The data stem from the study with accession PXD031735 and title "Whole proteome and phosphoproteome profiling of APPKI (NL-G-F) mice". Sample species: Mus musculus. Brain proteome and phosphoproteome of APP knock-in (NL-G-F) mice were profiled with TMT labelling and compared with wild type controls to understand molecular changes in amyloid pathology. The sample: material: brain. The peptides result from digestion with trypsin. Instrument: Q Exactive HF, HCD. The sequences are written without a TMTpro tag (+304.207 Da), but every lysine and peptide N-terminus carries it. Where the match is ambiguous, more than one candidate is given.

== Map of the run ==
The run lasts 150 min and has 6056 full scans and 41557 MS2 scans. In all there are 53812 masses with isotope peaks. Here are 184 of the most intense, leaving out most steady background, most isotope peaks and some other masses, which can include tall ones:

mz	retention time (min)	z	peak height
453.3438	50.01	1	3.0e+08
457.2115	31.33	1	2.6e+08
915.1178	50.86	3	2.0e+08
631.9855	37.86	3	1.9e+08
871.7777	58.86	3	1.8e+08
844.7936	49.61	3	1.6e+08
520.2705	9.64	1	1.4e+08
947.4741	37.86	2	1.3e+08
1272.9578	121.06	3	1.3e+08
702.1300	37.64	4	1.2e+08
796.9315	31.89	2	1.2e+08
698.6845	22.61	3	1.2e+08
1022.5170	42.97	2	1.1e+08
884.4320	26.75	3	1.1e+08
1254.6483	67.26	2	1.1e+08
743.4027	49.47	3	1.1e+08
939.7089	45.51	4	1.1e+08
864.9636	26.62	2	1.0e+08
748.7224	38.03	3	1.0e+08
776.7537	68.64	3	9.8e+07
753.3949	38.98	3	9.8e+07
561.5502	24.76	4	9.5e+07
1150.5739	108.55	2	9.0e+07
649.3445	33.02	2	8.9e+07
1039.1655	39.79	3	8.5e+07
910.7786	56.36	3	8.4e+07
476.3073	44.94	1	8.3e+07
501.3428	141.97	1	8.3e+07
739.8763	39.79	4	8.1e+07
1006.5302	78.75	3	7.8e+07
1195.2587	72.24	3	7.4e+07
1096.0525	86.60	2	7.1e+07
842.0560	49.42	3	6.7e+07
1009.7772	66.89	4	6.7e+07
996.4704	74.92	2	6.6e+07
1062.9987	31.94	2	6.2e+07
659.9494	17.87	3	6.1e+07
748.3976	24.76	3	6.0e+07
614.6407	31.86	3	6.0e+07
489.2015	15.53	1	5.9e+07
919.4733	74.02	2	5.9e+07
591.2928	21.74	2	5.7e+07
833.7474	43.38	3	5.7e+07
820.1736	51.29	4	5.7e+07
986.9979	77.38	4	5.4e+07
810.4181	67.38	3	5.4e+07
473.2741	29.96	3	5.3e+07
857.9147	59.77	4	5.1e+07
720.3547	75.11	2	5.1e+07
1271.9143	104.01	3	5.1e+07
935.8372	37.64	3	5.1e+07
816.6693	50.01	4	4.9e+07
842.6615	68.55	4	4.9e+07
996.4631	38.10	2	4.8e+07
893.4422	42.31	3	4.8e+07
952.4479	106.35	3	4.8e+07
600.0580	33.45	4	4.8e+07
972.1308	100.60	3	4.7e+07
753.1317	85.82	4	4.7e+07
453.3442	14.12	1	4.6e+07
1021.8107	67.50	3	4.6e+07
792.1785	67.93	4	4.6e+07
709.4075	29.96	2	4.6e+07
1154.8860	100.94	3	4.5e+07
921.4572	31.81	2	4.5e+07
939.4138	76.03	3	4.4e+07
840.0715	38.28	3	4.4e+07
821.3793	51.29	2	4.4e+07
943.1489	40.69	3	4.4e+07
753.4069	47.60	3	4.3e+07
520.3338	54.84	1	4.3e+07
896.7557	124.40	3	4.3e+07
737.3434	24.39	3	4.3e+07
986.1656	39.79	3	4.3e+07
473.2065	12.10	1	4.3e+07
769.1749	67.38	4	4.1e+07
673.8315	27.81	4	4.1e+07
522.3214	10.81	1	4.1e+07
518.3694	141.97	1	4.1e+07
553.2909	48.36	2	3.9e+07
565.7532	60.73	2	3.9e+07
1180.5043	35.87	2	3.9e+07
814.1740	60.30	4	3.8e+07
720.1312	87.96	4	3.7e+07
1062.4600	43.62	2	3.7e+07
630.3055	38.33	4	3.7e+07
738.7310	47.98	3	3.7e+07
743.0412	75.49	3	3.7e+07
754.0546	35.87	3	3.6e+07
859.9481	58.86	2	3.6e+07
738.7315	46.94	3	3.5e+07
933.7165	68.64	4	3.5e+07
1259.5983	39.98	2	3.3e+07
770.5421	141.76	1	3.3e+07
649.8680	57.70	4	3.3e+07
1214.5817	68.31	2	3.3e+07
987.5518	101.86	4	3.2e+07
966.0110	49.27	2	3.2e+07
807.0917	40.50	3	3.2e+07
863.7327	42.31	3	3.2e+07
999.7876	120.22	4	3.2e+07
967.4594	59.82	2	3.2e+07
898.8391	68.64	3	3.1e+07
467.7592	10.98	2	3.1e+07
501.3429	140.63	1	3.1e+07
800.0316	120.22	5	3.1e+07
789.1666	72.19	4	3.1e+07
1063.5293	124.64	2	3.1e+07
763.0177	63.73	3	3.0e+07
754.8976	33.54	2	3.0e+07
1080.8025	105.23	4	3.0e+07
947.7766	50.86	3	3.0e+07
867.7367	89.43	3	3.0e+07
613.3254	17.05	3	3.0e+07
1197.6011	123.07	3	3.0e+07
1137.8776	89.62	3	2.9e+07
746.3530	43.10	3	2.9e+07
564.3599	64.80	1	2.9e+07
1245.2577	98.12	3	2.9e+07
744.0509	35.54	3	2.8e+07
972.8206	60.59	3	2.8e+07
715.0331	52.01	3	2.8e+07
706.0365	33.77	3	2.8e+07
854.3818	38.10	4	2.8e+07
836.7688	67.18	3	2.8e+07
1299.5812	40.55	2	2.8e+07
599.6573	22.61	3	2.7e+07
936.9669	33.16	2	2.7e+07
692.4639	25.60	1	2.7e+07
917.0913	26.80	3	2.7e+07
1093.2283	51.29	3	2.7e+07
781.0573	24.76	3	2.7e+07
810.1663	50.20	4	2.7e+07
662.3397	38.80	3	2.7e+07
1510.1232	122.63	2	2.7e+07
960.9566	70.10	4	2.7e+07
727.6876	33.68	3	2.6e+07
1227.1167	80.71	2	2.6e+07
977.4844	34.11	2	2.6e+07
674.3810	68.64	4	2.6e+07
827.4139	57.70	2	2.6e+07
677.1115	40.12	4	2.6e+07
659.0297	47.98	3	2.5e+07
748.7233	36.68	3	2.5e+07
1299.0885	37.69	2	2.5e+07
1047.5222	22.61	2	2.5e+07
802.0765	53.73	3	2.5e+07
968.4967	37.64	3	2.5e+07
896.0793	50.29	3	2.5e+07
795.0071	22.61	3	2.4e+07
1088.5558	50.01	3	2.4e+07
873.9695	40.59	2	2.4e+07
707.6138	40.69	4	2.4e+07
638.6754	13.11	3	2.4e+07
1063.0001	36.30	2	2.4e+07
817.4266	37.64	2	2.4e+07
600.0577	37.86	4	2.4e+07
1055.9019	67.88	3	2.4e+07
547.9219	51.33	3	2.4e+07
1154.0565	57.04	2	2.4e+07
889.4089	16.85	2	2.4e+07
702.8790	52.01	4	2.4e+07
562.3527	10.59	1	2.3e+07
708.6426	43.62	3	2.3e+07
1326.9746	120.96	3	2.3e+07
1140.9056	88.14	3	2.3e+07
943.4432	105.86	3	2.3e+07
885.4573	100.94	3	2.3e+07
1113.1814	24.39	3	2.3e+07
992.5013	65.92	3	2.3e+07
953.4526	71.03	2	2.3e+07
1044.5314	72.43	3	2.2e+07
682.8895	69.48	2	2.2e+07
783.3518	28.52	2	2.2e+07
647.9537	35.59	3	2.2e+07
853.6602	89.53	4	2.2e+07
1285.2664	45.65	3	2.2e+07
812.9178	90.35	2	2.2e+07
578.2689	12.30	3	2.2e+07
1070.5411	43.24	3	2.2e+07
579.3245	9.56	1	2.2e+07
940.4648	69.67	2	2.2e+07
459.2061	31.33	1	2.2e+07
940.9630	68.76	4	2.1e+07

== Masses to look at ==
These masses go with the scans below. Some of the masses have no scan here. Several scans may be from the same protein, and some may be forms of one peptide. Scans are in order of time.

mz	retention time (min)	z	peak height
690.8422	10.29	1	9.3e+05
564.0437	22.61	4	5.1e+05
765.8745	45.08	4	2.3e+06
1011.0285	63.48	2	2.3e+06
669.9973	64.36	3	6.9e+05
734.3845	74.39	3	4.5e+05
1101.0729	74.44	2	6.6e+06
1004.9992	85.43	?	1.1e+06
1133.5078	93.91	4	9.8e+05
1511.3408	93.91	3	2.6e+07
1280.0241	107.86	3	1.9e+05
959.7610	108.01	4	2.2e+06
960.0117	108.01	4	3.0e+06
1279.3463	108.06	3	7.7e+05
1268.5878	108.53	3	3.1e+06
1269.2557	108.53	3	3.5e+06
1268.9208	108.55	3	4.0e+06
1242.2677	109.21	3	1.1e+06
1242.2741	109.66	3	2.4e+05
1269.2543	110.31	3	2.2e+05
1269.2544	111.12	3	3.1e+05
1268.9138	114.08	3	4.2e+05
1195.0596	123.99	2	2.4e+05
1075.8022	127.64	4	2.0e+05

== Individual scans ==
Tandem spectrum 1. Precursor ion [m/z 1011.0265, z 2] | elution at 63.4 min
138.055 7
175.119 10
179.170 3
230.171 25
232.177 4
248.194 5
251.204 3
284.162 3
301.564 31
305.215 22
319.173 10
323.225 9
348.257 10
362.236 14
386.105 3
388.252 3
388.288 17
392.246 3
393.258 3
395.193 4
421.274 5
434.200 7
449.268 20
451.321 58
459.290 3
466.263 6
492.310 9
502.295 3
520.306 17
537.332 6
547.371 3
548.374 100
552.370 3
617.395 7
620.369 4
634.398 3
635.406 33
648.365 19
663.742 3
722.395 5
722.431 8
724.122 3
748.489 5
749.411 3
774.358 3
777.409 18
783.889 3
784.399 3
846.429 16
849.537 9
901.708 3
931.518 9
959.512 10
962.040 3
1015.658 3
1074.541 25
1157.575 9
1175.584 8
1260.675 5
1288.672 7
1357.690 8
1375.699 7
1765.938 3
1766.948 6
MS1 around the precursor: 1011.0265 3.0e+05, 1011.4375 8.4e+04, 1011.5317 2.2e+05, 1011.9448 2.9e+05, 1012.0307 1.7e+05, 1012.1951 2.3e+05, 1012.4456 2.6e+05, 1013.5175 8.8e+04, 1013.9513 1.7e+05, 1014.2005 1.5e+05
Explained peaks: 305.215 tag ion | 362.236 b1 | 421.274 a2 | 449.268 b2 | 451.321 y1 | 492.310 a3 | 502.295 b3-H2O | 520.306 b3 | 548.374 y2 | 617.395 y3-H2O | 620.369 a4 | 635.406 y3 | 648.365 b4 | 748.489 y4 | 749.411 a5 | 777.409 b5 | 846.429 b6-H3PO4 | 849.537 y5 | 959.512 b7-H3PO4 | 962.040 precursor-H3PO4²⁺ | 1074.541 b8-H3PO4 | 1175.584 b9-H3PO4 | 1288.672 b10-H3PO4 | 1375.699 b11-H3PO4
Best match: GSAQES[Phospho]LDTISPK, firm, 99%
Protein: Microtubule-associated protein 2 (Map2, P20357)

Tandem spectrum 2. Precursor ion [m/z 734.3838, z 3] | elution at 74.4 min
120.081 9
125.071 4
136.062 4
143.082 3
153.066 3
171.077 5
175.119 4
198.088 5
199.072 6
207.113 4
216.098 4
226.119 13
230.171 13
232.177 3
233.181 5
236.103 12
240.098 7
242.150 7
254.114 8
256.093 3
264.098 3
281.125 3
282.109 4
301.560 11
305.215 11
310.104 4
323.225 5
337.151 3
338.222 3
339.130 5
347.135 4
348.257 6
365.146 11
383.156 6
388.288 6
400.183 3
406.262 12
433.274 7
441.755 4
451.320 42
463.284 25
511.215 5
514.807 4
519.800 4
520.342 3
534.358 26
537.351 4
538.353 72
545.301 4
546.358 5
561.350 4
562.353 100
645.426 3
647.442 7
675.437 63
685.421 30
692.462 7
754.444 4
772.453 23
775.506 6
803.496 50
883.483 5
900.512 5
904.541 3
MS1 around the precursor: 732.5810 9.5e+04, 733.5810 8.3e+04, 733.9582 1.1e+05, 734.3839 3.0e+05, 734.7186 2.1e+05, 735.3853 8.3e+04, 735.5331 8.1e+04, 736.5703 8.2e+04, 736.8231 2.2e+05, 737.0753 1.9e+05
Explained peaks: 120.081 imm F | 198.088 internal QS-H2O | 216.098 internal QS | 242.150 internal IQ | 305.215 tag ion | 406.262 b1 | 441.755 y5-H2O²⁺ | 451.320 y1 | 463.284 b2 | 520.342 y2-H2O | 534.358 a3 | 538.353 y2 | 562.353 b3 | 647.442 a4 | 675.437 b4 | 685.421 y3 | 754.444 y4-H2O | 772.453 y4 | 775.506 a5 | 803.496 b5 | 883.483 y5-NH3 | 900.512 y5 | 904.541 b6
Best match: TGVIQTS[Phospho]TEQSFSK, fair, 75% / TGVIQTST[Phospho]EQSFSK, speculative, 20%
Protein: Microtubule-associated protein 2 (Map2, P20357)

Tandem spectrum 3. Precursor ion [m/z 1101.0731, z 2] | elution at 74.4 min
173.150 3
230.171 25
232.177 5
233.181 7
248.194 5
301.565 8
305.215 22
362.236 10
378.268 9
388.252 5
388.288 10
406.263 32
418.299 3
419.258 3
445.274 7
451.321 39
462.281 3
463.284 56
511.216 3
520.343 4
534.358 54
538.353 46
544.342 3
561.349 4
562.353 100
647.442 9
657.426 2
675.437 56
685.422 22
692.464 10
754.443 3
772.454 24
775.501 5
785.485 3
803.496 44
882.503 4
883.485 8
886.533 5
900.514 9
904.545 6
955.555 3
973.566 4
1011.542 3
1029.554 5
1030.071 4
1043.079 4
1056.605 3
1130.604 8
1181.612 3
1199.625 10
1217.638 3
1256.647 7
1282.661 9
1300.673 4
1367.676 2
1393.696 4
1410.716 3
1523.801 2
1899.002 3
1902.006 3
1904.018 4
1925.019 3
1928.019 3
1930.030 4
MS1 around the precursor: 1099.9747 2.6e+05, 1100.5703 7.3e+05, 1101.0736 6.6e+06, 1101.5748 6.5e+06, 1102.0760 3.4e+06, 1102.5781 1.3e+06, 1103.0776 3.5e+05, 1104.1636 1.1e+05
Explained peaks: 305.215 tag ion | 378.268 a1 | 406.263 b1 | 445.274 b2-H2O | 451.321 y1 | 463.284 b2 | 520.343 y2-H2O | 534.358 a3 | 538.353 y2 | 544.342 b3-H2O | 562.353 b3 | 647.442 a4 | 657.426 b4-H2O | 675.437 b4 | 685.422 y3 | 754.443 y4-H2O | 772.454 y4 | 775.501 a5 | 785.485 b5-H2O | 803.496 b5 | 882.503 y5-H2O | 883.485 y5-NH3 | 886.533 b6-H2O | 900.514 y5 | 904.545 b6 | 973.566 b7-H3PO4 | 1011.542 y6-H2O | 1029.554 y6 | 1130.604 y7 | 1199.625 y8-H3PO4 | 1300.673 y9-H3PO4
Best match: TGVIQTS[Phospho]TEQSFSK, good, 90% / TGVIQT[Phospho]STEQSFSK, speculative, 10%
Protein: Microtubule-associated protein 2 (Map2, P20357)

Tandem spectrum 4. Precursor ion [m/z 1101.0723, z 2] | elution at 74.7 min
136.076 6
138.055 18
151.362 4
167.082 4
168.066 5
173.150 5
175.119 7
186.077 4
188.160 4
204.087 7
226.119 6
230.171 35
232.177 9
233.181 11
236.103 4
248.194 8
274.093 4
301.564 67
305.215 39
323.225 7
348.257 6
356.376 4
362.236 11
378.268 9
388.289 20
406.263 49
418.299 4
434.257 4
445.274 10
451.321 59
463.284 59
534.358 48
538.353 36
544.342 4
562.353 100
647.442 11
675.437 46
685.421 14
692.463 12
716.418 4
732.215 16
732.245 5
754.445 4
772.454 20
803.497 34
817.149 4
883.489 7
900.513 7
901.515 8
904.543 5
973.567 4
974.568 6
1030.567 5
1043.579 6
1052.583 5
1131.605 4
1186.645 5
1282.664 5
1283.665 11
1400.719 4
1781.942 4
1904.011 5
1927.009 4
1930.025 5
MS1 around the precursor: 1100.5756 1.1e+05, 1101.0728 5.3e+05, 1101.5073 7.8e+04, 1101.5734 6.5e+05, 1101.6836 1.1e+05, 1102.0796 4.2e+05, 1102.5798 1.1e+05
The same precursor as scan 3 and at about the same time. The peaks in common include scan 3's b4, b5, b6, y1, y2, y3, y4 and y5.
Explained peaks: 305.215 tag ion | 378.268 a1 | 406.263 b1 | 445.274 b2-H2O | 451.321 y1 | 463.284 b2 | 534.358 a3 | 538.353 y2 | 544.342 b3-H2O | 562.353 b3 | 647.442 a4 | 675.437 b4 | 685.421 y3 | 754.445 y4-H2O | 772.454 y4 | 803.497 b5 | 883.489 y5-NH3 | 900.513 y5 | 904.543 b6 | 973.567 b7-H3PO4
Best match: TGVIQTS[Phospho]TEQSFSK, fair, 80% / TGVIQTST[Phospho]EQSFSK, speculative, 15%
Protein: Microtubule-associated protein 2 (Map2, P20357)

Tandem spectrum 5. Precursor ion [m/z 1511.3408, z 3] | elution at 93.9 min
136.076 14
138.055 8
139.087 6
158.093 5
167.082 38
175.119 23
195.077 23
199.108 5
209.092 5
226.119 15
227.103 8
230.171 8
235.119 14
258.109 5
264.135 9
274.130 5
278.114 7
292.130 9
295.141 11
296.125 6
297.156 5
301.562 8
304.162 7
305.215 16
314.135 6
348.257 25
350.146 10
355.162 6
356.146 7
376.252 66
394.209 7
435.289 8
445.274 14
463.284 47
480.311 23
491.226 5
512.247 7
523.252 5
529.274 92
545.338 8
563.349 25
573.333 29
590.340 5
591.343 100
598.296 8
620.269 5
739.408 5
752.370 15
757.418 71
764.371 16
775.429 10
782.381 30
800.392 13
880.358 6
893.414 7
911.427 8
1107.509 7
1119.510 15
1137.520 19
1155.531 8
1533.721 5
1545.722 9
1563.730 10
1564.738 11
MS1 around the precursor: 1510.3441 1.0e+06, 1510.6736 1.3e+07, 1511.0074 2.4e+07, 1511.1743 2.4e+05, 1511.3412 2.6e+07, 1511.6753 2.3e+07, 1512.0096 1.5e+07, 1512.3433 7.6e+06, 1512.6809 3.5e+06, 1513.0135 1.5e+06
Explained peaks: 136.076 imm Y | 158.093 y1-NH3 | 175.119 y1 | 199.108 internal TP | 209.092 internal PE-H2O | 226.119 internal QP | 227.103 internal PE | 235.119 internal HP | 258.109 internal QE | 292.130 internal AGY | 296.125 internal TPD-H2O | 297.156 internal PAQ | 304.162 y2 | 305.215 tag ion | 314.135 internal TPD | 348.257 a1 | 350.146 internal PDH | 355.162 internal PQE | 356.146 internal PEE | 376.252 b1 | 394.209 internal PPAQ | 435.289 a2 | 445.274 b2-H2O | 463.284 b2 | 512.247 y4-NH3 | 523.252 internal PPAQE | 529.274 y4 | 563.349 a3 | 573.333 b3-H2O | 591.343 b3 | 598.296 y5-H3PO4 | 757.418 b5-H3PO4 | 782.381 y7-H3PO4 | 880.358 y7 | 911.427 y8-H3PO4 | 1137.520 y10-H3PO4 | 1563.730 y14-H3PO4 | 1564.738 y14-H3PO4 M+1
Best match: ASQPS[Phospho]PPAQEAGYSTLAQSYTPDHPSELPEEPSS[Phospho]PQER as its M+2 isotope, fair, 70% / ASQPSPPAQEAGYSTLAQSYT[Phospho]PDHPSELPEEPSS[Phospho]PQER as its M+2 isotope, speculative, 5%
Protein: Microtubule-associated protein 2 (Map2, P20357), if the peptide is right

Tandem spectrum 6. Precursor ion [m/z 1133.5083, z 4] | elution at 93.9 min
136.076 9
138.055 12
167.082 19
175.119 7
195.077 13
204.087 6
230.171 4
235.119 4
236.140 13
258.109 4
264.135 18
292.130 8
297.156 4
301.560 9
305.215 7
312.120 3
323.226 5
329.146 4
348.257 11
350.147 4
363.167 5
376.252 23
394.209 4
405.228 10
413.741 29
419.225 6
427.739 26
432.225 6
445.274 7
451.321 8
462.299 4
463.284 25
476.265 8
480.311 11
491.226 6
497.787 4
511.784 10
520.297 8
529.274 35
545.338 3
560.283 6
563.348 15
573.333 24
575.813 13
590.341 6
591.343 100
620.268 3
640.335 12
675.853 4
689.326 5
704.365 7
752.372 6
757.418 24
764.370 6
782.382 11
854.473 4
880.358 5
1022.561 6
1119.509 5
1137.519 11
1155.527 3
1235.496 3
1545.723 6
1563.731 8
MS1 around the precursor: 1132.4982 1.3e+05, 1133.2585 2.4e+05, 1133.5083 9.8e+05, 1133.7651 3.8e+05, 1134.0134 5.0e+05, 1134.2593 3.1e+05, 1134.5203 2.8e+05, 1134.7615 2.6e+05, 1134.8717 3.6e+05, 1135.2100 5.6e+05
Explained peaks: 136.076 imm Y | 175.119 y1 | 235.119 internal HP | 258.109 internal QE | 292.130 internal AGY | 297.156 internal PAQ | 305.215 tag ion | 329.146 internal AQE | 348.257 a1 | 350.147 internal PDH | 376.252 b1 | 394.209 internal PPAQ | 432.225 y3 | 445.274 b2-H2O | 463.284 b2 | 529.274 y4 | 563.348 a3 | 573.333 b3-H2O | 591.343 b3 | 757.418 b5-H3PO4 | 782.382 y7-H3PO4 | 854.473 b6-H3PO4 | 880.358 y7 | 1022.561 b8-H3PO4 | 1137.519 y10-H3PO4 | 1235.496 y10 | 1563.731 y14-H3PO4
Best match: ASQPS[Phospho]PPAQEAGYSTLAQSYTPDHPSELPEEPSS[Phospho]PQER as its M+1 isotope, fair, 75% / ASQPS[Phospho]PPAQEAGYSTLAQSYTPDHPSELPEEPS[Phospho]SPQER as its M+1 isotope, speculative, 15%
Protein: Microtubule-associated protein 2 (Map2, P20357)

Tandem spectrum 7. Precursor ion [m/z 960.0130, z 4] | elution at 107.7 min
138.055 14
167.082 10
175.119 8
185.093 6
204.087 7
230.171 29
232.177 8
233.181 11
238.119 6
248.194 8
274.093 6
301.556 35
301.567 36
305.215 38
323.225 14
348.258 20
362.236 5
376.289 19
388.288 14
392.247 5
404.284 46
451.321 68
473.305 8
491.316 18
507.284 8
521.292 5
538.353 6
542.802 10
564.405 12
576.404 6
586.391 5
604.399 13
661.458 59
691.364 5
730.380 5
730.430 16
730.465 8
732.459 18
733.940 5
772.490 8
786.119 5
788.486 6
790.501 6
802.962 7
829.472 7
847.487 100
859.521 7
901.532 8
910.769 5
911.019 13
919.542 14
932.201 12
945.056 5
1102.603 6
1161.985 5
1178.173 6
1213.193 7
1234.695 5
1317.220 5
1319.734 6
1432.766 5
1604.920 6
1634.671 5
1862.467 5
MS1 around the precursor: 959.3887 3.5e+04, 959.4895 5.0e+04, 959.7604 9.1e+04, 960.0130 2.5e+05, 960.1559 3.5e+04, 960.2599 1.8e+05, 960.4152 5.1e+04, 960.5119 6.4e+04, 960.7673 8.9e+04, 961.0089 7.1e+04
Explained peaks: 305.215 tag ion | 376.289 a1 | 404.284 b1 | 451.321 y1 | 473.305 b2-H2O | 491.316 b2 | 564.405 y2 | 576.404 a3 | 586.391 b3-H2O | 604.399 b3 | 661.458 y3 | 732.459 b4 | 733.940 y7²⁺ | 772.490 y4-H2O | 790.501 y4 | 829.472 b5-H2O | 847.487 b5 | 901.532 y5-H2O | 919.542 y5 | 945.056 b13-H3PO4²⁺
Best match: VSLQDPS[Phospho]ALATSKESS[Phospho]KDEEPLK as its M+1 isotope, tentative, 40% / VSLQDPS[Phospho]ALATSKES[Phospho]SKDEEPLK as its M+1 isotope, speculative, 30% / VSLQDPS[Phospho]ALATS[Phospho]KESSKDEEPLK as its M+1 isotope, speculative, 10% / VSLQDPS[Phospho]ALAT[Phospho]SKESSKDEEPLK as its M+1 isotope, speculative, 5%
Protein: Microtubule-associated protein 2 (Map2, P20357)

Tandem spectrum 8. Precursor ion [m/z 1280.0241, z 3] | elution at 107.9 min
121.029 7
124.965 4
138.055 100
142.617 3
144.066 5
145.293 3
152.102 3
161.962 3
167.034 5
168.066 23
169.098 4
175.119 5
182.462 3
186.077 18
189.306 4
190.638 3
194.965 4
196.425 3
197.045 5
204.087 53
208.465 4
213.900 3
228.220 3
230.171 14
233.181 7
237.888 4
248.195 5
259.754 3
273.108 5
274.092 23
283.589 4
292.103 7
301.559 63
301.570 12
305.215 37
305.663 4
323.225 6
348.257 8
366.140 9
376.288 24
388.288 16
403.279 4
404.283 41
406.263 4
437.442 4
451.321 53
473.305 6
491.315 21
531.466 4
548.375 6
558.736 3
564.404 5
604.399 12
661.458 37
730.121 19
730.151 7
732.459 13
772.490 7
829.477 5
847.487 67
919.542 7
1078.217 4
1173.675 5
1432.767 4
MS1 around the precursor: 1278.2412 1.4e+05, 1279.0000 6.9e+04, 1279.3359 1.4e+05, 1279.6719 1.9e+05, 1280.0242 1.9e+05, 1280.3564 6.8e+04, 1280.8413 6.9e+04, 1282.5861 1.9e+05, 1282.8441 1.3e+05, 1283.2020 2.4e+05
Explained peaks: 305.215 tag ion | 376.288 a1 | 404.283 b1 | 451.321 y1 | 473.305 b2-H2O | 491.315 b2 | 564.404 y2 | 604.399 b3 | 661.458 y3 | 732.459 b4 | 772.490 y4-H2O | 829.477 b5-H2O | 847.487 b5 | 919.542 y5 | 1078.217 y20³⁺
Best match: VSLQDPS[Phospho]ALATSKESS[Phospho]KDEEPLK as its M+2 isotope, speculative, 25% / VSLQDPS[Phospho]ALATSKES[Phospho]SKDEEPLK as its M+2 isotope, speculative, 25% / VSLQDPS[Phospho]ALATS[Phospho]KESSKDEEPLK as its M+2 isotope, speculative, 15% / VSLQDPS[Phospho]ALAT[Phospho]SKESSKDEEPLK as its M+2 isotope, speculative, 10%
Protein: Microtubule-associated protein 2 (Map2, P20357), if the peptide is right

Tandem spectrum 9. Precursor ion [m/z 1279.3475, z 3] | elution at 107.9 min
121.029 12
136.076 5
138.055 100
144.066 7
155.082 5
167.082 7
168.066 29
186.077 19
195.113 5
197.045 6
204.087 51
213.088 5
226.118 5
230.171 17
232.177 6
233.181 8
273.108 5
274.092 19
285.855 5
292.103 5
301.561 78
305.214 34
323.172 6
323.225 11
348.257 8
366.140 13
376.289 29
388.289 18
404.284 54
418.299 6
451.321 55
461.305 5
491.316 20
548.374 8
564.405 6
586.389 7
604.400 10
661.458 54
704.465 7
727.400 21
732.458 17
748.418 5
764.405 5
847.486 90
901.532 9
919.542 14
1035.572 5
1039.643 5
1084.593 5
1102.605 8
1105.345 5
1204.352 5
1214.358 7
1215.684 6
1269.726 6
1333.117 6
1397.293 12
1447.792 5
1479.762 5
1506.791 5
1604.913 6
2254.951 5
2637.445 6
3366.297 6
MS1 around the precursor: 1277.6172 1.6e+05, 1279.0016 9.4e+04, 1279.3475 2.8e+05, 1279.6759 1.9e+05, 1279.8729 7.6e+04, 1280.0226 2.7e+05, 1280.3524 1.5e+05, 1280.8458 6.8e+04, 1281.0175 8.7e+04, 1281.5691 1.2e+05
Explained peaks: 305.214 tag ion | 376.289 a1 | 404.284 b1 | 451.321 y1 | 491.316 b2 | 564.405 y2 | 586.389 b3-H2O | 604.400 b3 | 661.458 y3 | 704.465 a4 | 732.458 b4 | 847.486 b5 | 901.532 y5-H2O | 919.542 y5 | 1084.593 b8-H2O | 1102.605 b8 | 1215.684 b9
Best match: VSLQDPSALATS[Phospho]KESS[Phospho]KDEEPLK, speculative, 20% / VSLQDPSALATS[Phospho]KES[Phospho]SKDEEPLK, speculative, 15% / VSLQDPSALATSKES[Phospho]S[Phospho]KDEEPLK, speculative, 15% / VSLQDPSALAT[Phospho]SKESS[Phospho]KDEEPLK, speculative, 15%
Protein: Microtubule-associated protein 2 (Map2, P20357), if the peptide is right

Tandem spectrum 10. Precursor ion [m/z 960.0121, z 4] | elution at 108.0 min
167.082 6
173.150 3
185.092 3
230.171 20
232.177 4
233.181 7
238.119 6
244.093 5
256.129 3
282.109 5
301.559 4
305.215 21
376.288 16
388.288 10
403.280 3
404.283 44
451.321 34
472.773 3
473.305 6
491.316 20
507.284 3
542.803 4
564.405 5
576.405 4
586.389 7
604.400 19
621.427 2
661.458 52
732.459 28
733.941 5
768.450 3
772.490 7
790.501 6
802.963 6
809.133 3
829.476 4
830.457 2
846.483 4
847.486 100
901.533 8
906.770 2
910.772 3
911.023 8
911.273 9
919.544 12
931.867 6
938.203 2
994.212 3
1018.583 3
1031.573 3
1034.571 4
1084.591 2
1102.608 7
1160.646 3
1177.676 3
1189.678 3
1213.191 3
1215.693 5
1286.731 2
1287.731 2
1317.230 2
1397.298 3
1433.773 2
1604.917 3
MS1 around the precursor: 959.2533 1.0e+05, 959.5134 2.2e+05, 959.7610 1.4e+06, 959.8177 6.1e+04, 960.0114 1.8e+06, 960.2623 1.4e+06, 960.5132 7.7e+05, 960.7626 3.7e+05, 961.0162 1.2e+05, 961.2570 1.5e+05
Explained peaks: 167.082 internal PS-H2O | 185.092 internal PS | 238.119 internal PSA-H2O | 244.093 internal QD | 256.129 internal PSA | 305.215 tag ion | 376.288 a1 | 404.283 b1 | 451.321 y1 | 473.305 b2-H2O | 491.316 b2 | 564.405 y2 | 576.405 a3 | 586.389 b3-H2O | 604.400 b3 | 661.458 y3 | 732.459 b4 | 733.941 y7²⁺ | 768.450 y8-H3PO4²⁺ | 772.490 y4-H2O | 790.501 y4 | 829.476 b5-H2O | 830.457 b5-NH3 | 847.486 b5 | 901.533 y5-H2O | 919.544 y5 | 1018.583 b14²⁺ | 1031.573 b7 | 1034.571 y6 | 1084.591 b8-H2O | 1102.608 b8 | 1215.693 b9 | 1286.731 b10 | 1287.731 b10 M+1
Best match: VSLQDPSALATSKES[Phospho]S[Phospho]KDEEPLK as its M+1 isotope, tentative, 60% / VSLQDPSALATS[Phospho]KESS[Phospho]KDEEPLK as its M+1 isotope, speculative, 20% / VSLQDPSALAT[Phospho]SKESS[Phospho]KDEEPLK as its M+1 isotope, speculative, 15%
Protein: Microtubule-associated protein 2 (Map2, P20357)

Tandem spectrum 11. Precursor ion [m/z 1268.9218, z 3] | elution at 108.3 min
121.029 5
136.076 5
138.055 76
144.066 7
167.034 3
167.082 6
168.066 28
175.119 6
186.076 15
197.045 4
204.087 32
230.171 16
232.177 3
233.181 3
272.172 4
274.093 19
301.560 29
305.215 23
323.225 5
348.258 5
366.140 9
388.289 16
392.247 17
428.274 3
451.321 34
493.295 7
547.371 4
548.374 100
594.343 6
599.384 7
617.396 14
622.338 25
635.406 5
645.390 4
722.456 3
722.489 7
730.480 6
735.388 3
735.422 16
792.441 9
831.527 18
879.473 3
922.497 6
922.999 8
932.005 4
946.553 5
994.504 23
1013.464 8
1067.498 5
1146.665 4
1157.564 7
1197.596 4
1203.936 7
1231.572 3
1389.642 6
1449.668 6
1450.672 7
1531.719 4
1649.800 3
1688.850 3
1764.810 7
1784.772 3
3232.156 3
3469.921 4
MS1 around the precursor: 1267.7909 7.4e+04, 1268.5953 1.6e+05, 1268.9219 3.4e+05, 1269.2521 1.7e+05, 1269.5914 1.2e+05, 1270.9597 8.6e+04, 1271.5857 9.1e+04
Explained peaks: 136.076 imm Y | 305.215 tag ion | 392.247 b1 | 451.321 y1 | 493.295 b2 | 548.374 y2 | 594.343 a3 | 617.396 y3-H3PO4 | 622.338 b3 | 730.480 y4-H3PO4 | 735.422 b4 | 792.441 b5 | 831.527 y5-H3PO4 | 879.473 b6 | 946.553 y6-H3PO4 | 994.504 b7 | 1067.498 b17-H3PO4²⁺ | 1146.665 y8-H3PO4 | 1157.564 b8 | 1231.572 b20-H3PO4²⁺ | 1449.668 b10 | 1450.672 b10 M+1 | 1649.800 b12 | 1764.810 b13
Best match: STELGSDYYELSDSRGS[Phospho]AQESLDTIS[Phospho]PK as its M+1 isotope, tentative, 50% / STELGSDYYELSDS[Phospho]RGSAQESLDTIS[Phospho]PK as its M+1 isotope, speculative, 35% / STELGSDYYELSDSRGS[Phospho]AQESLDT[Phospho]ISPK as its M+1 isotope, speculative, 10% / STELGSDYYELSDS[Phospho]RGSAQESLDT[Phospho]ISPK as its M+1 isotope, speculative, 5%
Protein: Microtubule-associated protein 2 (Map2, P20357)

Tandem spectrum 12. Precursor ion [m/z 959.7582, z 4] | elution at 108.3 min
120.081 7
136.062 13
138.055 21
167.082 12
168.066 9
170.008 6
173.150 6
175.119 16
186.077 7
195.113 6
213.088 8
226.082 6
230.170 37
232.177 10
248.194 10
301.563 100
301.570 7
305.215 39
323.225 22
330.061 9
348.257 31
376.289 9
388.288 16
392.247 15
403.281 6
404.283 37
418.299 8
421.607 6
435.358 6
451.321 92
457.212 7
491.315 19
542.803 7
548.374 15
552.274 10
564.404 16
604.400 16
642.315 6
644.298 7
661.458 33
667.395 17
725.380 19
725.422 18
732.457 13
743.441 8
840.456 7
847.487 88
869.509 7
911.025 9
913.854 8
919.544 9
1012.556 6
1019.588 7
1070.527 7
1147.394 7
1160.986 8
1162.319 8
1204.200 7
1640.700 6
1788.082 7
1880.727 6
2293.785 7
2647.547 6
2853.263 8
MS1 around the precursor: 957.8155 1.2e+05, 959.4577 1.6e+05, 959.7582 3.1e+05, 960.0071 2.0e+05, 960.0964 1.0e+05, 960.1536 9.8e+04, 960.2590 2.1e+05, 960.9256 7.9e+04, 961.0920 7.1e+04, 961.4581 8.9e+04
Explained peaks: 305.215 tag ion | 376.289 a1 | 404.283 b1 | 451.321 y1 | 491.315 b2 | 564.404 y2 | 604.400 b3 | 661.458 y3 | 725.422 y7-NH3²⁺ | 732.457 b4 | 847.487 b5 | 919.544 y5
Best match: VSLQDPS[Phospho]ALATSKES[Phospho]SKDEEPLK, speculative, 25% / VSLQDPS[Phospho]ALATS[Phospho]KESSKDEEPLK, speculative, 20% / VSLQDPS[Phospho]ALATSKESS[Phospho]KDEEPLK, speculative, 20% / VSLQDPS[Phospho]ALAT[Phospho]SKESSKDEEPLK, speculative, 20%
Protein: Microtubule-associated protein 2 (Map2, P20357)

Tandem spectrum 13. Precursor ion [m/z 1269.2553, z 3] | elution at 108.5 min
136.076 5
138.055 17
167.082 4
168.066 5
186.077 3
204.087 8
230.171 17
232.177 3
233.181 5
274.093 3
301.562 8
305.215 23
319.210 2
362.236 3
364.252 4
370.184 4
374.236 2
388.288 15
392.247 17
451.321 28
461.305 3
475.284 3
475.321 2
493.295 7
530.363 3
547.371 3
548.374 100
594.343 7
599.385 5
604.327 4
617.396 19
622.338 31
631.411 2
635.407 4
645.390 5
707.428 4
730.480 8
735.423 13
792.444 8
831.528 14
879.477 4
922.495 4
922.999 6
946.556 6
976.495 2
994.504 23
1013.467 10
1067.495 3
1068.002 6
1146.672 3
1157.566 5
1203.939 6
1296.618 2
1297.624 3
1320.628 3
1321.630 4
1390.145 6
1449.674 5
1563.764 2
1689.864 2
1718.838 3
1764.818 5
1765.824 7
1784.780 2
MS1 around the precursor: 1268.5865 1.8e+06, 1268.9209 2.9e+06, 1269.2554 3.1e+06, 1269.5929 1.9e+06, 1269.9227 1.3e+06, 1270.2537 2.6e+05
Explained peaks: 136.076 imm Y | 305.215 tag ion | 364.252 a1 | 392.247 b1 | 451.321 y1 | 475.284 b2-H2O | 493.295 b2 | 530.363 y2-H2O | 548.374 y2 | 594.343 a3 | 604.327 b3-H2O | 617.396 y3-H3PO4 | 622.338 b3 | 707.428 a4 | 730.480 y4-H3PO4 | 735.423 b4 | 792.444 b5 | 831.528 y5-H3PO4 | 879.477 b6 | 946.556 y6-H3PO4 | 976.495 b7-H2O | 994.504 b7 | 1067.495 b17-H3PO4²⁺ | 1068.002 b17-H3PO4²⁺ M+1 | 1146.672 y8-H3PO4 | 1157.566 b8 | 1320.628 b9 | 1321.630 b9 M+1 | 1449.674 b10 | 1764.818 b13 | 1765.824 b13 M+1
Best match: STELGSDYYELSDSRGS[Phospho]AQESLDTIS[Phospho]PK as its M+2 isotope, tentative, 55% / STELGSDYYELSDS[Phospho]RGSAQESLDTIS[Phospho]PK as its M+2 isotope, speculative, 35% / STELGSDYYELS[Phospho]DSRGSAQESLDTIS[Phospho]PK as its M+2 isotope, speculative, 5%
Protein: Microtubule-associated protein 2 (Map2, P20357)

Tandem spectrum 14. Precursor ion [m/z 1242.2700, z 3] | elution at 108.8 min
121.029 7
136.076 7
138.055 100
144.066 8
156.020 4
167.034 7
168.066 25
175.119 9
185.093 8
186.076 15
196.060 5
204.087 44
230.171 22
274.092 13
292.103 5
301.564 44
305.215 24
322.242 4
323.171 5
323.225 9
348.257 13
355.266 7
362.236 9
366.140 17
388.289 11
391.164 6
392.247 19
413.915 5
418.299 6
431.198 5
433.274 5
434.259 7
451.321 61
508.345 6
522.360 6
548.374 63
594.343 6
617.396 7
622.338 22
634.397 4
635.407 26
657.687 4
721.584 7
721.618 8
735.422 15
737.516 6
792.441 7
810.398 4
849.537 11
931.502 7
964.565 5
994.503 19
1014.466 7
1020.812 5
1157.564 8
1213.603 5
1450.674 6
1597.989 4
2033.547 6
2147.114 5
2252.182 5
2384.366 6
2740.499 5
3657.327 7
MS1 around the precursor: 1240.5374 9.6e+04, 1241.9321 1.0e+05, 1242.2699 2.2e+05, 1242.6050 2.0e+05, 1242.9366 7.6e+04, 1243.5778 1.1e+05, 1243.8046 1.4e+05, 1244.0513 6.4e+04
Explained peaks: 136.076 imm Y | 305.215 tag ion | 392.247 b1 | 451.321 y1 | 548.374 y2 | 594.343 a3 | 617.396 y3-H2O | 622.338 b3 | 635.407 y3 | 735.422 b4 | 792.441 b5 | 849.537 y5 | 931.502 y15-H3PO4²⁺ | 964.565 y6 | 994.503 b7 | 1157.564 b8
Best match: STELGSDYYELSDSRGSAQES[Phospho]LDTISPK as its M+1 isotope, tentative, 45% / STELGSDYYELSDS[Phospho]RGSAQESLDTISPK as its M+1 isotope, speculative, 20% / STELGSDYYELSDSRGS[Phospho]AQESLDTISPK as its M+1 isotope, speculative, 20%
Protein: Microtubule-associated protein 2 (Map2, P20357), if the peptide is right

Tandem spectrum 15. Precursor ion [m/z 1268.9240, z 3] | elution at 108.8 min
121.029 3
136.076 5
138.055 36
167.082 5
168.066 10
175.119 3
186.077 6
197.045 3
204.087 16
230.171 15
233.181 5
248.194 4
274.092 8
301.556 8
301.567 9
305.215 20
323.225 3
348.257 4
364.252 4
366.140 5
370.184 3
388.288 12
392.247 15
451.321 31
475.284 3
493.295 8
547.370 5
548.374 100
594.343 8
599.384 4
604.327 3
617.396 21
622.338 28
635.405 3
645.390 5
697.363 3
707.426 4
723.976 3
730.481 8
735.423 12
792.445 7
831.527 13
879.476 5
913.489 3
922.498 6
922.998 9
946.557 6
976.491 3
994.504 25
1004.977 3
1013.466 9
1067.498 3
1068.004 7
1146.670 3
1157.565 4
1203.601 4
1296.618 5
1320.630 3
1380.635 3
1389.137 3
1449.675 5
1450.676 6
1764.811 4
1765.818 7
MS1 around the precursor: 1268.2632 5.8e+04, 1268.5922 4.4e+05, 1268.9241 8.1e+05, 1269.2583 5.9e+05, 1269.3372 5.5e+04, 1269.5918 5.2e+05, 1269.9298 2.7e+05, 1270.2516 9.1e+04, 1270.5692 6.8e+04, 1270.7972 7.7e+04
Explained peaks: 136.076 imm Y | 305.215 tag ion | 364.252 a1 | 392.247 b1 | 451.321 y1 | 475.284 b2-H2O | 493.295 b2 | 548.374 y2 | 594.343 a3 | 604.327 b3-H2O | 617.396 y3-H3PO4 | 622.338 b3 | 697.363 y3-H2O | 707.426 a4 | 730.481 y4-H3PO4 | 735.423 b4 | 792.445 b5 | 831.527 y5-H3PO4 | 879.476 b6 | 946.557 y6-H3PO4 | 976.491 b7-H2O | 994.504 b7 | 1067.498 b17-H3PO4²⁺ | 1068.004 b17-H3PO4²⁺ M+1 | 1146.670 y8-H3PO4 | 1157.565 b8 | 1320.630 b9 | 1389.137 b23-H3PO4²⁺ | 1449.675 b10 | 1450.676 b10 M+1 | 1764.811 b13 | 1765.818 b13 M+1
Best match: STELGSDYYELSDSRGS[Phospho]AQESLDTIS[Phospho]PK as its M+1 isotope, tentative, 45% / STELGSDYYELSDS[Phospho]RGSAQESLDTIS[Phospho]PK as its M+1 isotope, tentative, 40% / STELGSDYYELS[Phospho]DSRGSAQESLDTIS[Phospho]PK as its M+1 isotope, speculative, 10%
Protein: Microtubule-associated protein 2 (Map2, P20357)

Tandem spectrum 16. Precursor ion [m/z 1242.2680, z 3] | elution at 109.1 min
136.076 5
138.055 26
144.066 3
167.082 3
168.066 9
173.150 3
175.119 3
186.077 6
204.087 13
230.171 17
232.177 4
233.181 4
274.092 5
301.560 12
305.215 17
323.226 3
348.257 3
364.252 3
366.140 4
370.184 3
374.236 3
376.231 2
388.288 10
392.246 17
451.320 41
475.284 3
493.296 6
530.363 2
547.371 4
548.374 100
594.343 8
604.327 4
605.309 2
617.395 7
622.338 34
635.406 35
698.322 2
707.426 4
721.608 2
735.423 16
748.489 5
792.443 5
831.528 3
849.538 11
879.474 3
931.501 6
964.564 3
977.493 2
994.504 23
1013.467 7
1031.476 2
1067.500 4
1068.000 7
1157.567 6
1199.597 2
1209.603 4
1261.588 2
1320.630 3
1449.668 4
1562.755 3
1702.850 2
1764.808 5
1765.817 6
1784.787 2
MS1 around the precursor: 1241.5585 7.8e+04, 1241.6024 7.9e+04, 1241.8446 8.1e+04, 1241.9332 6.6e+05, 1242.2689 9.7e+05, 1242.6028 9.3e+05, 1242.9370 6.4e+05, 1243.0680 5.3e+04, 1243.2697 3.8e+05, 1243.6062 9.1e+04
Explained peaks: 136.076 imm Y | 305.215 tag ion | 364.252 a1 | 392.246 b1 | 451.320 y1 | 475.284 b2-H2O | 493.296 b2 | 530.363 y2-H2O | 548.374 y2 | 594.343 a3 | 604.327 b3-H2O | 617.395 y3-H2O | 622.338 b3 | 635.406 y3 | 707.426 a4 | 735.423 b4 | 748.489 y4 | 792.443 b5 | 831.528 y5-H2O | 849.538 y5 | 879.474 b6 | 931.501 y15-H3PO4²⁺ | 964.564 y6 | 994.504 b7 | 1067.500 b17-H3PO4²⁺ | 1068.000 b17-H3PO4²⁺ M+1 | 1157.567 b8 | 1320.630 b9 | 1449.668 b10 | 1562.755 b11 | 1764.808 b13 | 1765.817 b13 M+1
Best match: STELGSDYYELSDSRGS[Phospho]AQESLDTISPK as its M+1 isotope, tentative, 55% / STELGSDYYELSDS[Phospho]RGSAQESLDTISPK as its M+1 isotope, speculative, 30% / STELGSDYYELSDSRGSAQES[Phospho]LDTISPK as its M+1 isotope, speculative, 10%
Protein: Microtubule-associated protein 2 (Map2, P20357)

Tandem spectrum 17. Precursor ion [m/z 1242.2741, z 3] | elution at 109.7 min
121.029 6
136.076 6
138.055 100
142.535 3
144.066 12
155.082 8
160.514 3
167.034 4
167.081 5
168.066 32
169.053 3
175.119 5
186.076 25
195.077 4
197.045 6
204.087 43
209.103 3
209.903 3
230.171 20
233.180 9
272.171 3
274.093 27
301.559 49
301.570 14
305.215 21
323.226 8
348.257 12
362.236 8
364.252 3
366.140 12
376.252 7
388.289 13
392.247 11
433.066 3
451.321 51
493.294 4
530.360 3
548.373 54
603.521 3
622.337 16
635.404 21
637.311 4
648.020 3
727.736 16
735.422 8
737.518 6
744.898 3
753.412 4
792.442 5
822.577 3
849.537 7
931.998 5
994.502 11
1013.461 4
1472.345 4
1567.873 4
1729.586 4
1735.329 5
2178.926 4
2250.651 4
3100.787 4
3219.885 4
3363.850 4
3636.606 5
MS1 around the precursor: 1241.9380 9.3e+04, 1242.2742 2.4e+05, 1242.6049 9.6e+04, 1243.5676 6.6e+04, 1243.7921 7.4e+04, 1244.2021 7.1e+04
Explained peaks: 136.076 imm Y | 305.215 tag ion | 364.252 a1 | 392.247 b1 | 451.321 y1 | 493.294 b2 | 530.360 y2-H2O | 548.373 y2 | 622.337 b3 | 635.404 y3 | 735.422 b4 | 792.442 b5 | 849.537 y5 | 931.998 y15-NH3²⁺ | 994.502 b7
Best match: STELGSDY[Phospho]YELSDSRGSAQESLDTISPK as its M+1 isotope, speculative, 25% / STELGSDYYELSDSRGSAQES[Phospho]LDTISPK as its M+1 isotope, speculative, 20% / STELGSDYY[Phospho]ELSDSRGSAQESLDTISPK as its M+1 isotope, speculative, 15% / STELGSDYYELS[Phospho]DSRGSAQESLDTISPK as its M+1 isotope, speculative, 5%
Protein: Microtubule-associated protein 2 (Map2, P20357), if the peptide is right

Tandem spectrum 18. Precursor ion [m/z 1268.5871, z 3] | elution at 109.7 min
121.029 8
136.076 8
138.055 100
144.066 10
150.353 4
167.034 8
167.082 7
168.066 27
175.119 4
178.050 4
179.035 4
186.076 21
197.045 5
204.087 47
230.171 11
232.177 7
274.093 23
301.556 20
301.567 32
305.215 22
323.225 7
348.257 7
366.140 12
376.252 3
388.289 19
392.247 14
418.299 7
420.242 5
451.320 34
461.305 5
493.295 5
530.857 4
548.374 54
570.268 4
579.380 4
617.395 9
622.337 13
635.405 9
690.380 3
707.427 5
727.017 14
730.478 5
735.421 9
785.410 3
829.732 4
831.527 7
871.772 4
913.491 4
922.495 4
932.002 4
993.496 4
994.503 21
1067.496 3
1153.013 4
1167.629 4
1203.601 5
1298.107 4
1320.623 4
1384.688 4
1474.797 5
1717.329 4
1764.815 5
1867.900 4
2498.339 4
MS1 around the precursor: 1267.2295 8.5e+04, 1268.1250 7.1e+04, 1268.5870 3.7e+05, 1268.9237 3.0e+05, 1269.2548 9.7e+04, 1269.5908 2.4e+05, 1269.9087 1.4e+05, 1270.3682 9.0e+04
Explained peaks: 136.076 imm Y | 305.215 tag ion | 392.247 b1 | 451.320 y1 | 493.295 b2 | 548.374 y2 | 617.395 y3-H3PO4 | 622.337 b3 | 707.427 a4 | 730.478 y4-H3PO4 | 735.421 b4 | 831.527 y5-H3PO4 | 994.503 b7 | 1067.496 b17-H3PO4²⁺ | 1320.623 b9 | 1474.797 y11-H3PO4 | 1764.815 b13
Best match: STELGSDYYELSDSRGS[Phospho]AQESLDTIS[Phospho]PK, tentative, 40% / STELGSDYYELSDS[Phospho]RGSAQESLDTIS[Phospho]PK, speculative, 20% / STELGSDYYELSDSRGS[Phospho]AQESLDT[Phospho]ISPK, speculative, 15% / STELGSDYYELSDS[Phospho]RGSAQESLDT[Phospho]ISPK, speculative, 5%
Protein: Microtubule-associated protein 2 (Map2, P20357), if the peptide is right

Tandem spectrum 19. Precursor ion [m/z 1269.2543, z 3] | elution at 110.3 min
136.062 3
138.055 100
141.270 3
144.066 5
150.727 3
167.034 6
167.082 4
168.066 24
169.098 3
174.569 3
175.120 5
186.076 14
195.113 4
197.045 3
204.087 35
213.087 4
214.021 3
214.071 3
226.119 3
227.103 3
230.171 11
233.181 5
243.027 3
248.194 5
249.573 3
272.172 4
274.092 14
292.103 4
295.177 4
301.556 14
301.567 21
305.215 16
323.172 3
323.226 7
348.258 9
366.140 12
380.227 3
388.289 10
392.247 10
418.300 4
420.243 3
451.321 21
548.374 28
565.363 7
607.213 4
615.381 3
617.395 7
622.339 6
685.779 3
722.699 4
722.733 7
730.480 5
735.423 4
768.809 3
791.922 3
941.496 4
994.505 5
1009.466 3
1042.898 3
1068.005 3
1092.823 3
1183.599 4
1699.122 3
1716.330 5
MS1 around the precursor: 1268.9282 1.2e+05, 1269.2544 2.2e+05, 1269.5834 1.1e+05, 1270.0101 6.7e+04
Explained peaks: 305.215 tag ion | 392.247 b1 | 451.321 y1 | 548.374 y2 | 617.395 y3-H3PO4 | 622.339 b3 | 730.480 y4-H3PO4 | 735.423 b4 | 994.505 b7 | 1009.466 y5
Best match: STELGSDYYELSDSRGSAQESLDT[Phospho]IS[Phospho]PK as its M+2 isotope, tentative, 40% / STELGSDY[Phospho]YELSDSRGSAQESLDTIS[Phospho]PK as its M+2 isotope, speculative, 15% / STELGSDYY[Phospho]ELSDSRGSAQESLDTIS[Phospho]PK as its M+2 isotope, speculative, 10% / STELGSDYYELSDSRGSAQES[Phospho]LDTIS[Phospho]PK as its M+2 isotope, speculative, 5%
Protein: Microtubule-associated protein 2 (Map2, P20357), if the peptide is right

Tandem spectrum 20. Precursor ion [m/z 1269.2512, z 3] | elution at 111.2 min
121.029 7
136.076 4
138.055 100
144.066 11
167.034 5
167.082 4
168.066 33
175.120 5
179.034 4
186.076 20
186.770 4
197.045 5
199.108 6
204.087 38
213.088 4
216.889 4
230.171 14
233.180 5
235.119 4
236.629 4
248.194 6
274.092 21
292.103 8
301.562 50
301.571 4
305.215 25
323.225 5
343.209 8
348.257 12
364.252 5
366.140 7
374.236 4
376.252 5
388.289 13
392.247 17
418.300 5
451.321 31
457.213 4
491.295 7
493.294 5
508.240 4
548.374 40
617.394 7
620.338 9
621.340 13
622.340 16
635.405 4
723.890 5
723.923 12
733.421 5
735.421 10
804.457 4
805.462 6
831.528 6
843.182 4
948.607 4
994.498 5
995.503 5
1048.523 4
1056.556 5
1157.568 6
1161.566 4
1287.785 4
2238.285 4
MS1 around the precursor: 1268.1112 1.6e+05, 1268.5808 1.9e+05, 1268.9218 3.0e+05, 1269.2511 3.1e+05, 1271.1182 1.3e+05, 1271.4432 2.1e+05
Explained peaks: 136.076 imm Y | 305.215 tag ion | 364.252 a1 | 392.247 b1 | 451.321 y1 | 493.294 b2 | 548.374 y2 | 617.394 y3-H2O | 622.340 b3 | 635.405 y3 | 735.421 b4 | 831.528 y5-H3PO4 | 994.498 b7 | 995.503 b7 M+1 | 1157.568 b8
Best match: STELGSDYY[Phospho]ELSDSRGSAQESLDT[Phospho]ISPK as its M+2 isotope, speculative, 20% / STELGSDYYELSDSRGSAQES[Phospho]LDT[Phospho]ISPK as its M+2 isotope, speculative, 10% / STELGSDYYELSDS[Phospho]RGSAQESLDT[Phospho]ISPK as its M+2 isotope, speculative, 10% / STELGSDYYELS[Phospho]DSRGSAQESLDT[Phospho]ISPK as its M+2 isotope, speculative, 5%
Protein: Microtubule-associated protein 2 (Map2, P20357), if the peptide is right

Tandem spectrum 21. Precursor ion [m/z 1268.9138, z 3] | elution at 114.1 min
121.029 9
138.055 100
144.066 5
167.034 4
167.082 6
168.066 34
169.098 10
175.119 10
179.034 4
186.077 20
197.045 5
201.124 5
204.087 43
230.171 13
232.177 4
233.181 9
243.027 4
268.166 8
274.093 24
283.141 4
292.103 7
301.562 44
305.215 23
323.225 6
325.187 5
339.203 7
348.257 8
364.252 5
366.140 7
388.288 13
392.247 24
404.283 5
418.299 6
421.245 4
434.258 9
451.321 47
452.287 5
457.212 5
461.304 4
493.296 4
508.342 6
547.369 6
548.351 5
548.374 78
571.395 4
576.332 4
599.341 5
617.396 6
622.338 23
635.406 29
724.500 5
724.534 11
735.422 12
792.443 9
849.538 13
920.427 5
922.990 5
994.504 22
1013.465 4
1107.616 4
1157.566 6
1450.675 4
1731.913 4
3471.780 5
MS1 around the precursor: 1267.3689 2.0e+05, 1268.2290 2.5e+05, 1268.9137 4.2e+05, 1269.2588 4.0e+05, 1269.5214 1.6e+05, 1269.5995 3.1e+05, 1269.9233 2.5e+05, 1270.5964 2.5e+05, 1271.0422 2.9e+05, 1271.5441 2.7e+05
Explained peaks: 305.215 tag ion | 364.252 a1 | 392.247 b1 | 451.321 y1 | 493.296 b2 | 548.374 y2 | 617.396 y3-H2O | 622.338 b3 | 635.406 y3 | 735.422 b4 | 792.443 b5 | 849.538 y5 | 994.504 b7 | 1157.566 b8
Best match: STELGSDYY[Phospho]ELS[Phospho]DSRGSAQ[Deamidated]ESLDTISPK, speculative, 15% / STELGSDYY[Phospho]ELSDSRGSAQES[Phospho]LDTISPK as its M+1 isotope, speculative, 15% / STELGSDYYELSDS[Phospho]RGSAQES[Phospho]LDTISPK as its M+1 isotope, speculative, 10% / STELGSDYY[Phospho]ELS[Phospho]DSRGSAQESLDTISPK as its M+1 isotope, speculative, 10%
Protein: Microtubule-associated protein 2 (Map2, P20357), if the peptide is right

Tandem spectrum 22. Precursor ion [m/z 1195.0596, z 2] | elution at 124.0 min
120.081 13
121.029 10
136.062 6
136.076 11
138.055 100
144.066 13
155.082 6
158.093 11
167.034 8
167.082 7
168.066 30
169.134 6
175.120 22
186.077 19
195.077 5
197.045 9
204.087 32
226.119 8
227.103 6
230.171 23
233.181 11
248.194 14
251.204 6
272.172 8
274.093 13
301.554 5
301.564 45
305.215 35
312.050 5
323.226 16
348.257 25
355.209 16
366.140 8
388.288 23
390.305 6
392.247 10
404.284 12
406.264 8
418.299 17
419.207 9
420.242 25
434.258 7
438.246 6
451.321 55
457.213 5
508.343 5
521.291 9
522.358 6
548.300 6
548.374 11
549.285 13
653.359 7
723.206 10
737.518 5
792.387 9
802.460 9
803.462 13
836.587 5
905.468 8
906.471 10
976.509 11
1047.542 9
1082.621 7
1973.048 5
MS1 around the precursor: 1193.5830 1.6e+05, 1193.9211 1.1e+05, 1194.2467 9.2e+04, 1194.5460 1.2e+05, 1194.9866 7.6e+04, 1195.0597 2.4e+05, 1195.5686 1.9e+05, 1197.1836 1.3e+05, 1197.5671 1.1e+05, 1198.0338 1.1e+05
Explained peaks: 158.093 y1-NH3 | 175.120 y1 | 305.215 tag ion | 355.209 y3-CH4SO | 392.247 a1 | 419.207 y3 | 420.242 b1 | 521.291 a2 | 549.285 b2 | 792.387 b4 | 905.468 b5 | 906.471 b5 M+1 | 976.509 b6 | 1047.542 b7
Best match: DEWGLAAPIS[Phospho]PGPLT[Phospho]PM[Oxidation]R as its M+1 isotope, good, 90%
Protein: Microtubule-associated protein 2 (Map2, P20357)

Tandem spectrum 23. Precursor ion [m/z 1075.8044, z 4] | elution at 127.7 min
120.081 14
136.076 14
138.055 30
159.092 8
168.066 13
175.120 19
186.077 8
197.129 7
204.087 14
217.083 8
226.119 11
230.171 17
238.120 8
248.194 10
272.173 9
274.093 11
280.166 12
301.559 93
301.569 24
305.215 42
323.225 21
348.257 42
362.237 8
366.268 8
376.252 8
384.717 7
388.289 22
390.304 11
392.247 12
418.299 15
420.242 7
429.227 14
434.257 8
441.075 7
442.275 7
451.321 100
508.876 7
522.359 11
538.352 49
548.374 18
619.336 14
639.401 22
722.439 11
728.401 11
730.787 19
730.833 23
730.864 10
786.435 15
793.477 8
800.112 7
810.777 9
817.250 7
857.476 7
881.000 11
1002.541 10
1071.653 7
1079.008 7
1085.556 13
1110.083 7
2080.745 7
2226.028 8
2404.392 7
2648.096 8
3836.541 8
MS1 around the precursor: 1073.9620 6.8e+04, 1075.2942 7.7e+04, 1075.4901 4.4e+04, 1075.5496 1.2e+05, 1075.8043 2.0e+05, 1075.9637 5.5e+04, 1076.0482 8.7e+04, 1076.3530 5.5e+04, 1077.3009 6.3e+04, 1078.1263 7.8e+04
Explained peaks: 120.081 imm F | 305.215 tag ion | 362.237 b1 | 384.717 y4-H2O²⁺ | 429.227 b5²⁺ | 451.321 y1 | 538.352 y2 | 619.336 b3 | 639.401 y3 | 722.439 y4-CH4SO | 786.435 y4 | 793.477 y5-CH4SO | 857.476 y5 | 1085.556 b7 | 1110.083 b14-H3PO4²⁺
Best match: GQEHTIDELKQDS[Phospho]FPISLEQAVTDAAM[Oxidation]TSK as its M+2 isotope, fair, 70% / GQEHTIDELKQDSFPISLEQAVT[Phospho]DAAM[Oxidation]TSK as its M+2 isotope, speculative, 10% / GQEHTIDELKQDSFPIS[Phospho]LEQAVTDAAM[Oxidation]TSK as its M+2 isotope, speculative, 5%
Protein: Microtubule-associated protein 2 (Map2, P20357)

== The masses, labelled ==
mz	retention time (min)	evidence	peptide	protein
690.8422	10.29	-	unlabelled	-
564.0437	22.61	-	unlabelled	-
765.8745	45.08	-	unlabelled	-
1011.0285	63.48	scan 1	GSAQES[Phospho]LDTISPK	Map2
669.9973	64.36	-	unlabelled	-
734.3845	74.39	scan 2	TGVIQTS[Phospho]TEQSFSK (site uncertain)	Map2
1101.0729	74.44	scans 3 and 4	TGVIQTS[Phospho]TEQSFSK (site uncertain)	Map2
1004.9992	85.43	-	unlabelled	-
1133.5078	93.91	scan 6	ASQPS[Phospho]PPAQEAGYSTLAQSYTPDHPSELPEEPSS[Phospho]PQER as its M+1 isotope (site uncertain)	Map2
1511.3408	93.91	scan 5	ASQPS[Phospho]PPAQEAGYSTLAQSYTPDHPSELPEEPSS[Phospho]PQER as its M+2 isotope (uncertain)	Map2, if the peptide is right
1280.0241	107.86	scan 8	VSLQDPS[Phospho]ALATSKESS[Phospho]KDEEPLK as its M+2 isotope (only a guess)	Map2, if the peptide is right
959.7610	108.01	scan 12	VSLQDPS[Phospho]ALATSKES[Phospho]SKDEEPLK (site uncertain)	Map2
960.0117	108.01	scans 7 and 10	VSLQDPSALATSKES[Phospho]S[Phospho]KDEEPLK as its M+1 isotope (site uncertain)	Map2
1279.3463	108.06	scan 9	VSLQDPSALATS[Phospho]KESS[Phospho]KDEEPLK (only a guess)	Map2, if the peptide is right
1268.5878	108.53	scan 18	STELGSDYYELSDSRGS[Phospho]AQESLDTIS[Phospho]PK (only a guess)	Map2, if the peptide is right
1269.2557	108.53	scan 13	STELGSDYYELSDSRGS[Phospho]AQESLDTIS[Phospho]PK as its M+2 isotope (site uncertain)	Map2
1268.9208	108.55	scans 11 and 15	STELGSDYYELSDSRGS[Phospho]AQESLDTIS[Phospho]PK as its M+1 isotope (site uncertain)	Map2
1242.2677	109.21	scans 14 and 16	STELGSDYYELSDSRGS[Phospho]AQESLDTISPK as its M+1 isotope (site uncertain)	Map2
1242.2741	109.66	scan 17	STELGSDY[Phospho]YELSDSRGSAQESLDTISPK as its M+1 isotope (only a guess)	Map2, if the peptide is right
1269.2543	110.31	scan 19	STELGSDYYELSDSRGSAQESLDT[Phospho]IS[Phospho]PK as its M+2 isotope (only a guess)	Map2, if the peptide is right
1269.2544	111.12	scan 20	STELGSDYY[Phospho]ELSDSRGSAQESLDT[Phospho]ISPK as its M+2 isotope (only a guess)	Map2, if the peptide is right
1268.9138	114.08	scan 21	STELGSDYY[Phospho]ELS[Phospho]DSRGSAQ[Deamidated]ESLDTISPK (only a guess)	Map2, if the peptide is right
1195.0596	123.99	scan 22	DEWGLAAPIS[Phospho]PGPLT[Phospho]PM[Oxidation]R as its M+1 isotope	Map2
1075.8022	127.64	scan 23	GQEHTIDELKQDS[Phospho]FPISLEQAVTDAAM[Oxidation]TSK as its M+2 isotope (site uncertain)	Map2

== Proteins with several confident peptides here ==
- Scans 1, 2, 3, 4, 6, 7, 10, 11, 12, 13, 15, 16, 22 and 23: 7 peptides of Microtubule-associated protein 2 (Map2, P20357). These scans cover residues 274-291, 350-372, 466-479, 484-513, 583-610 and 622-659 of its 1828 residues. Scans 5, 8, 9, 14, 17, 18, 19, 20 and 21 may belong here too.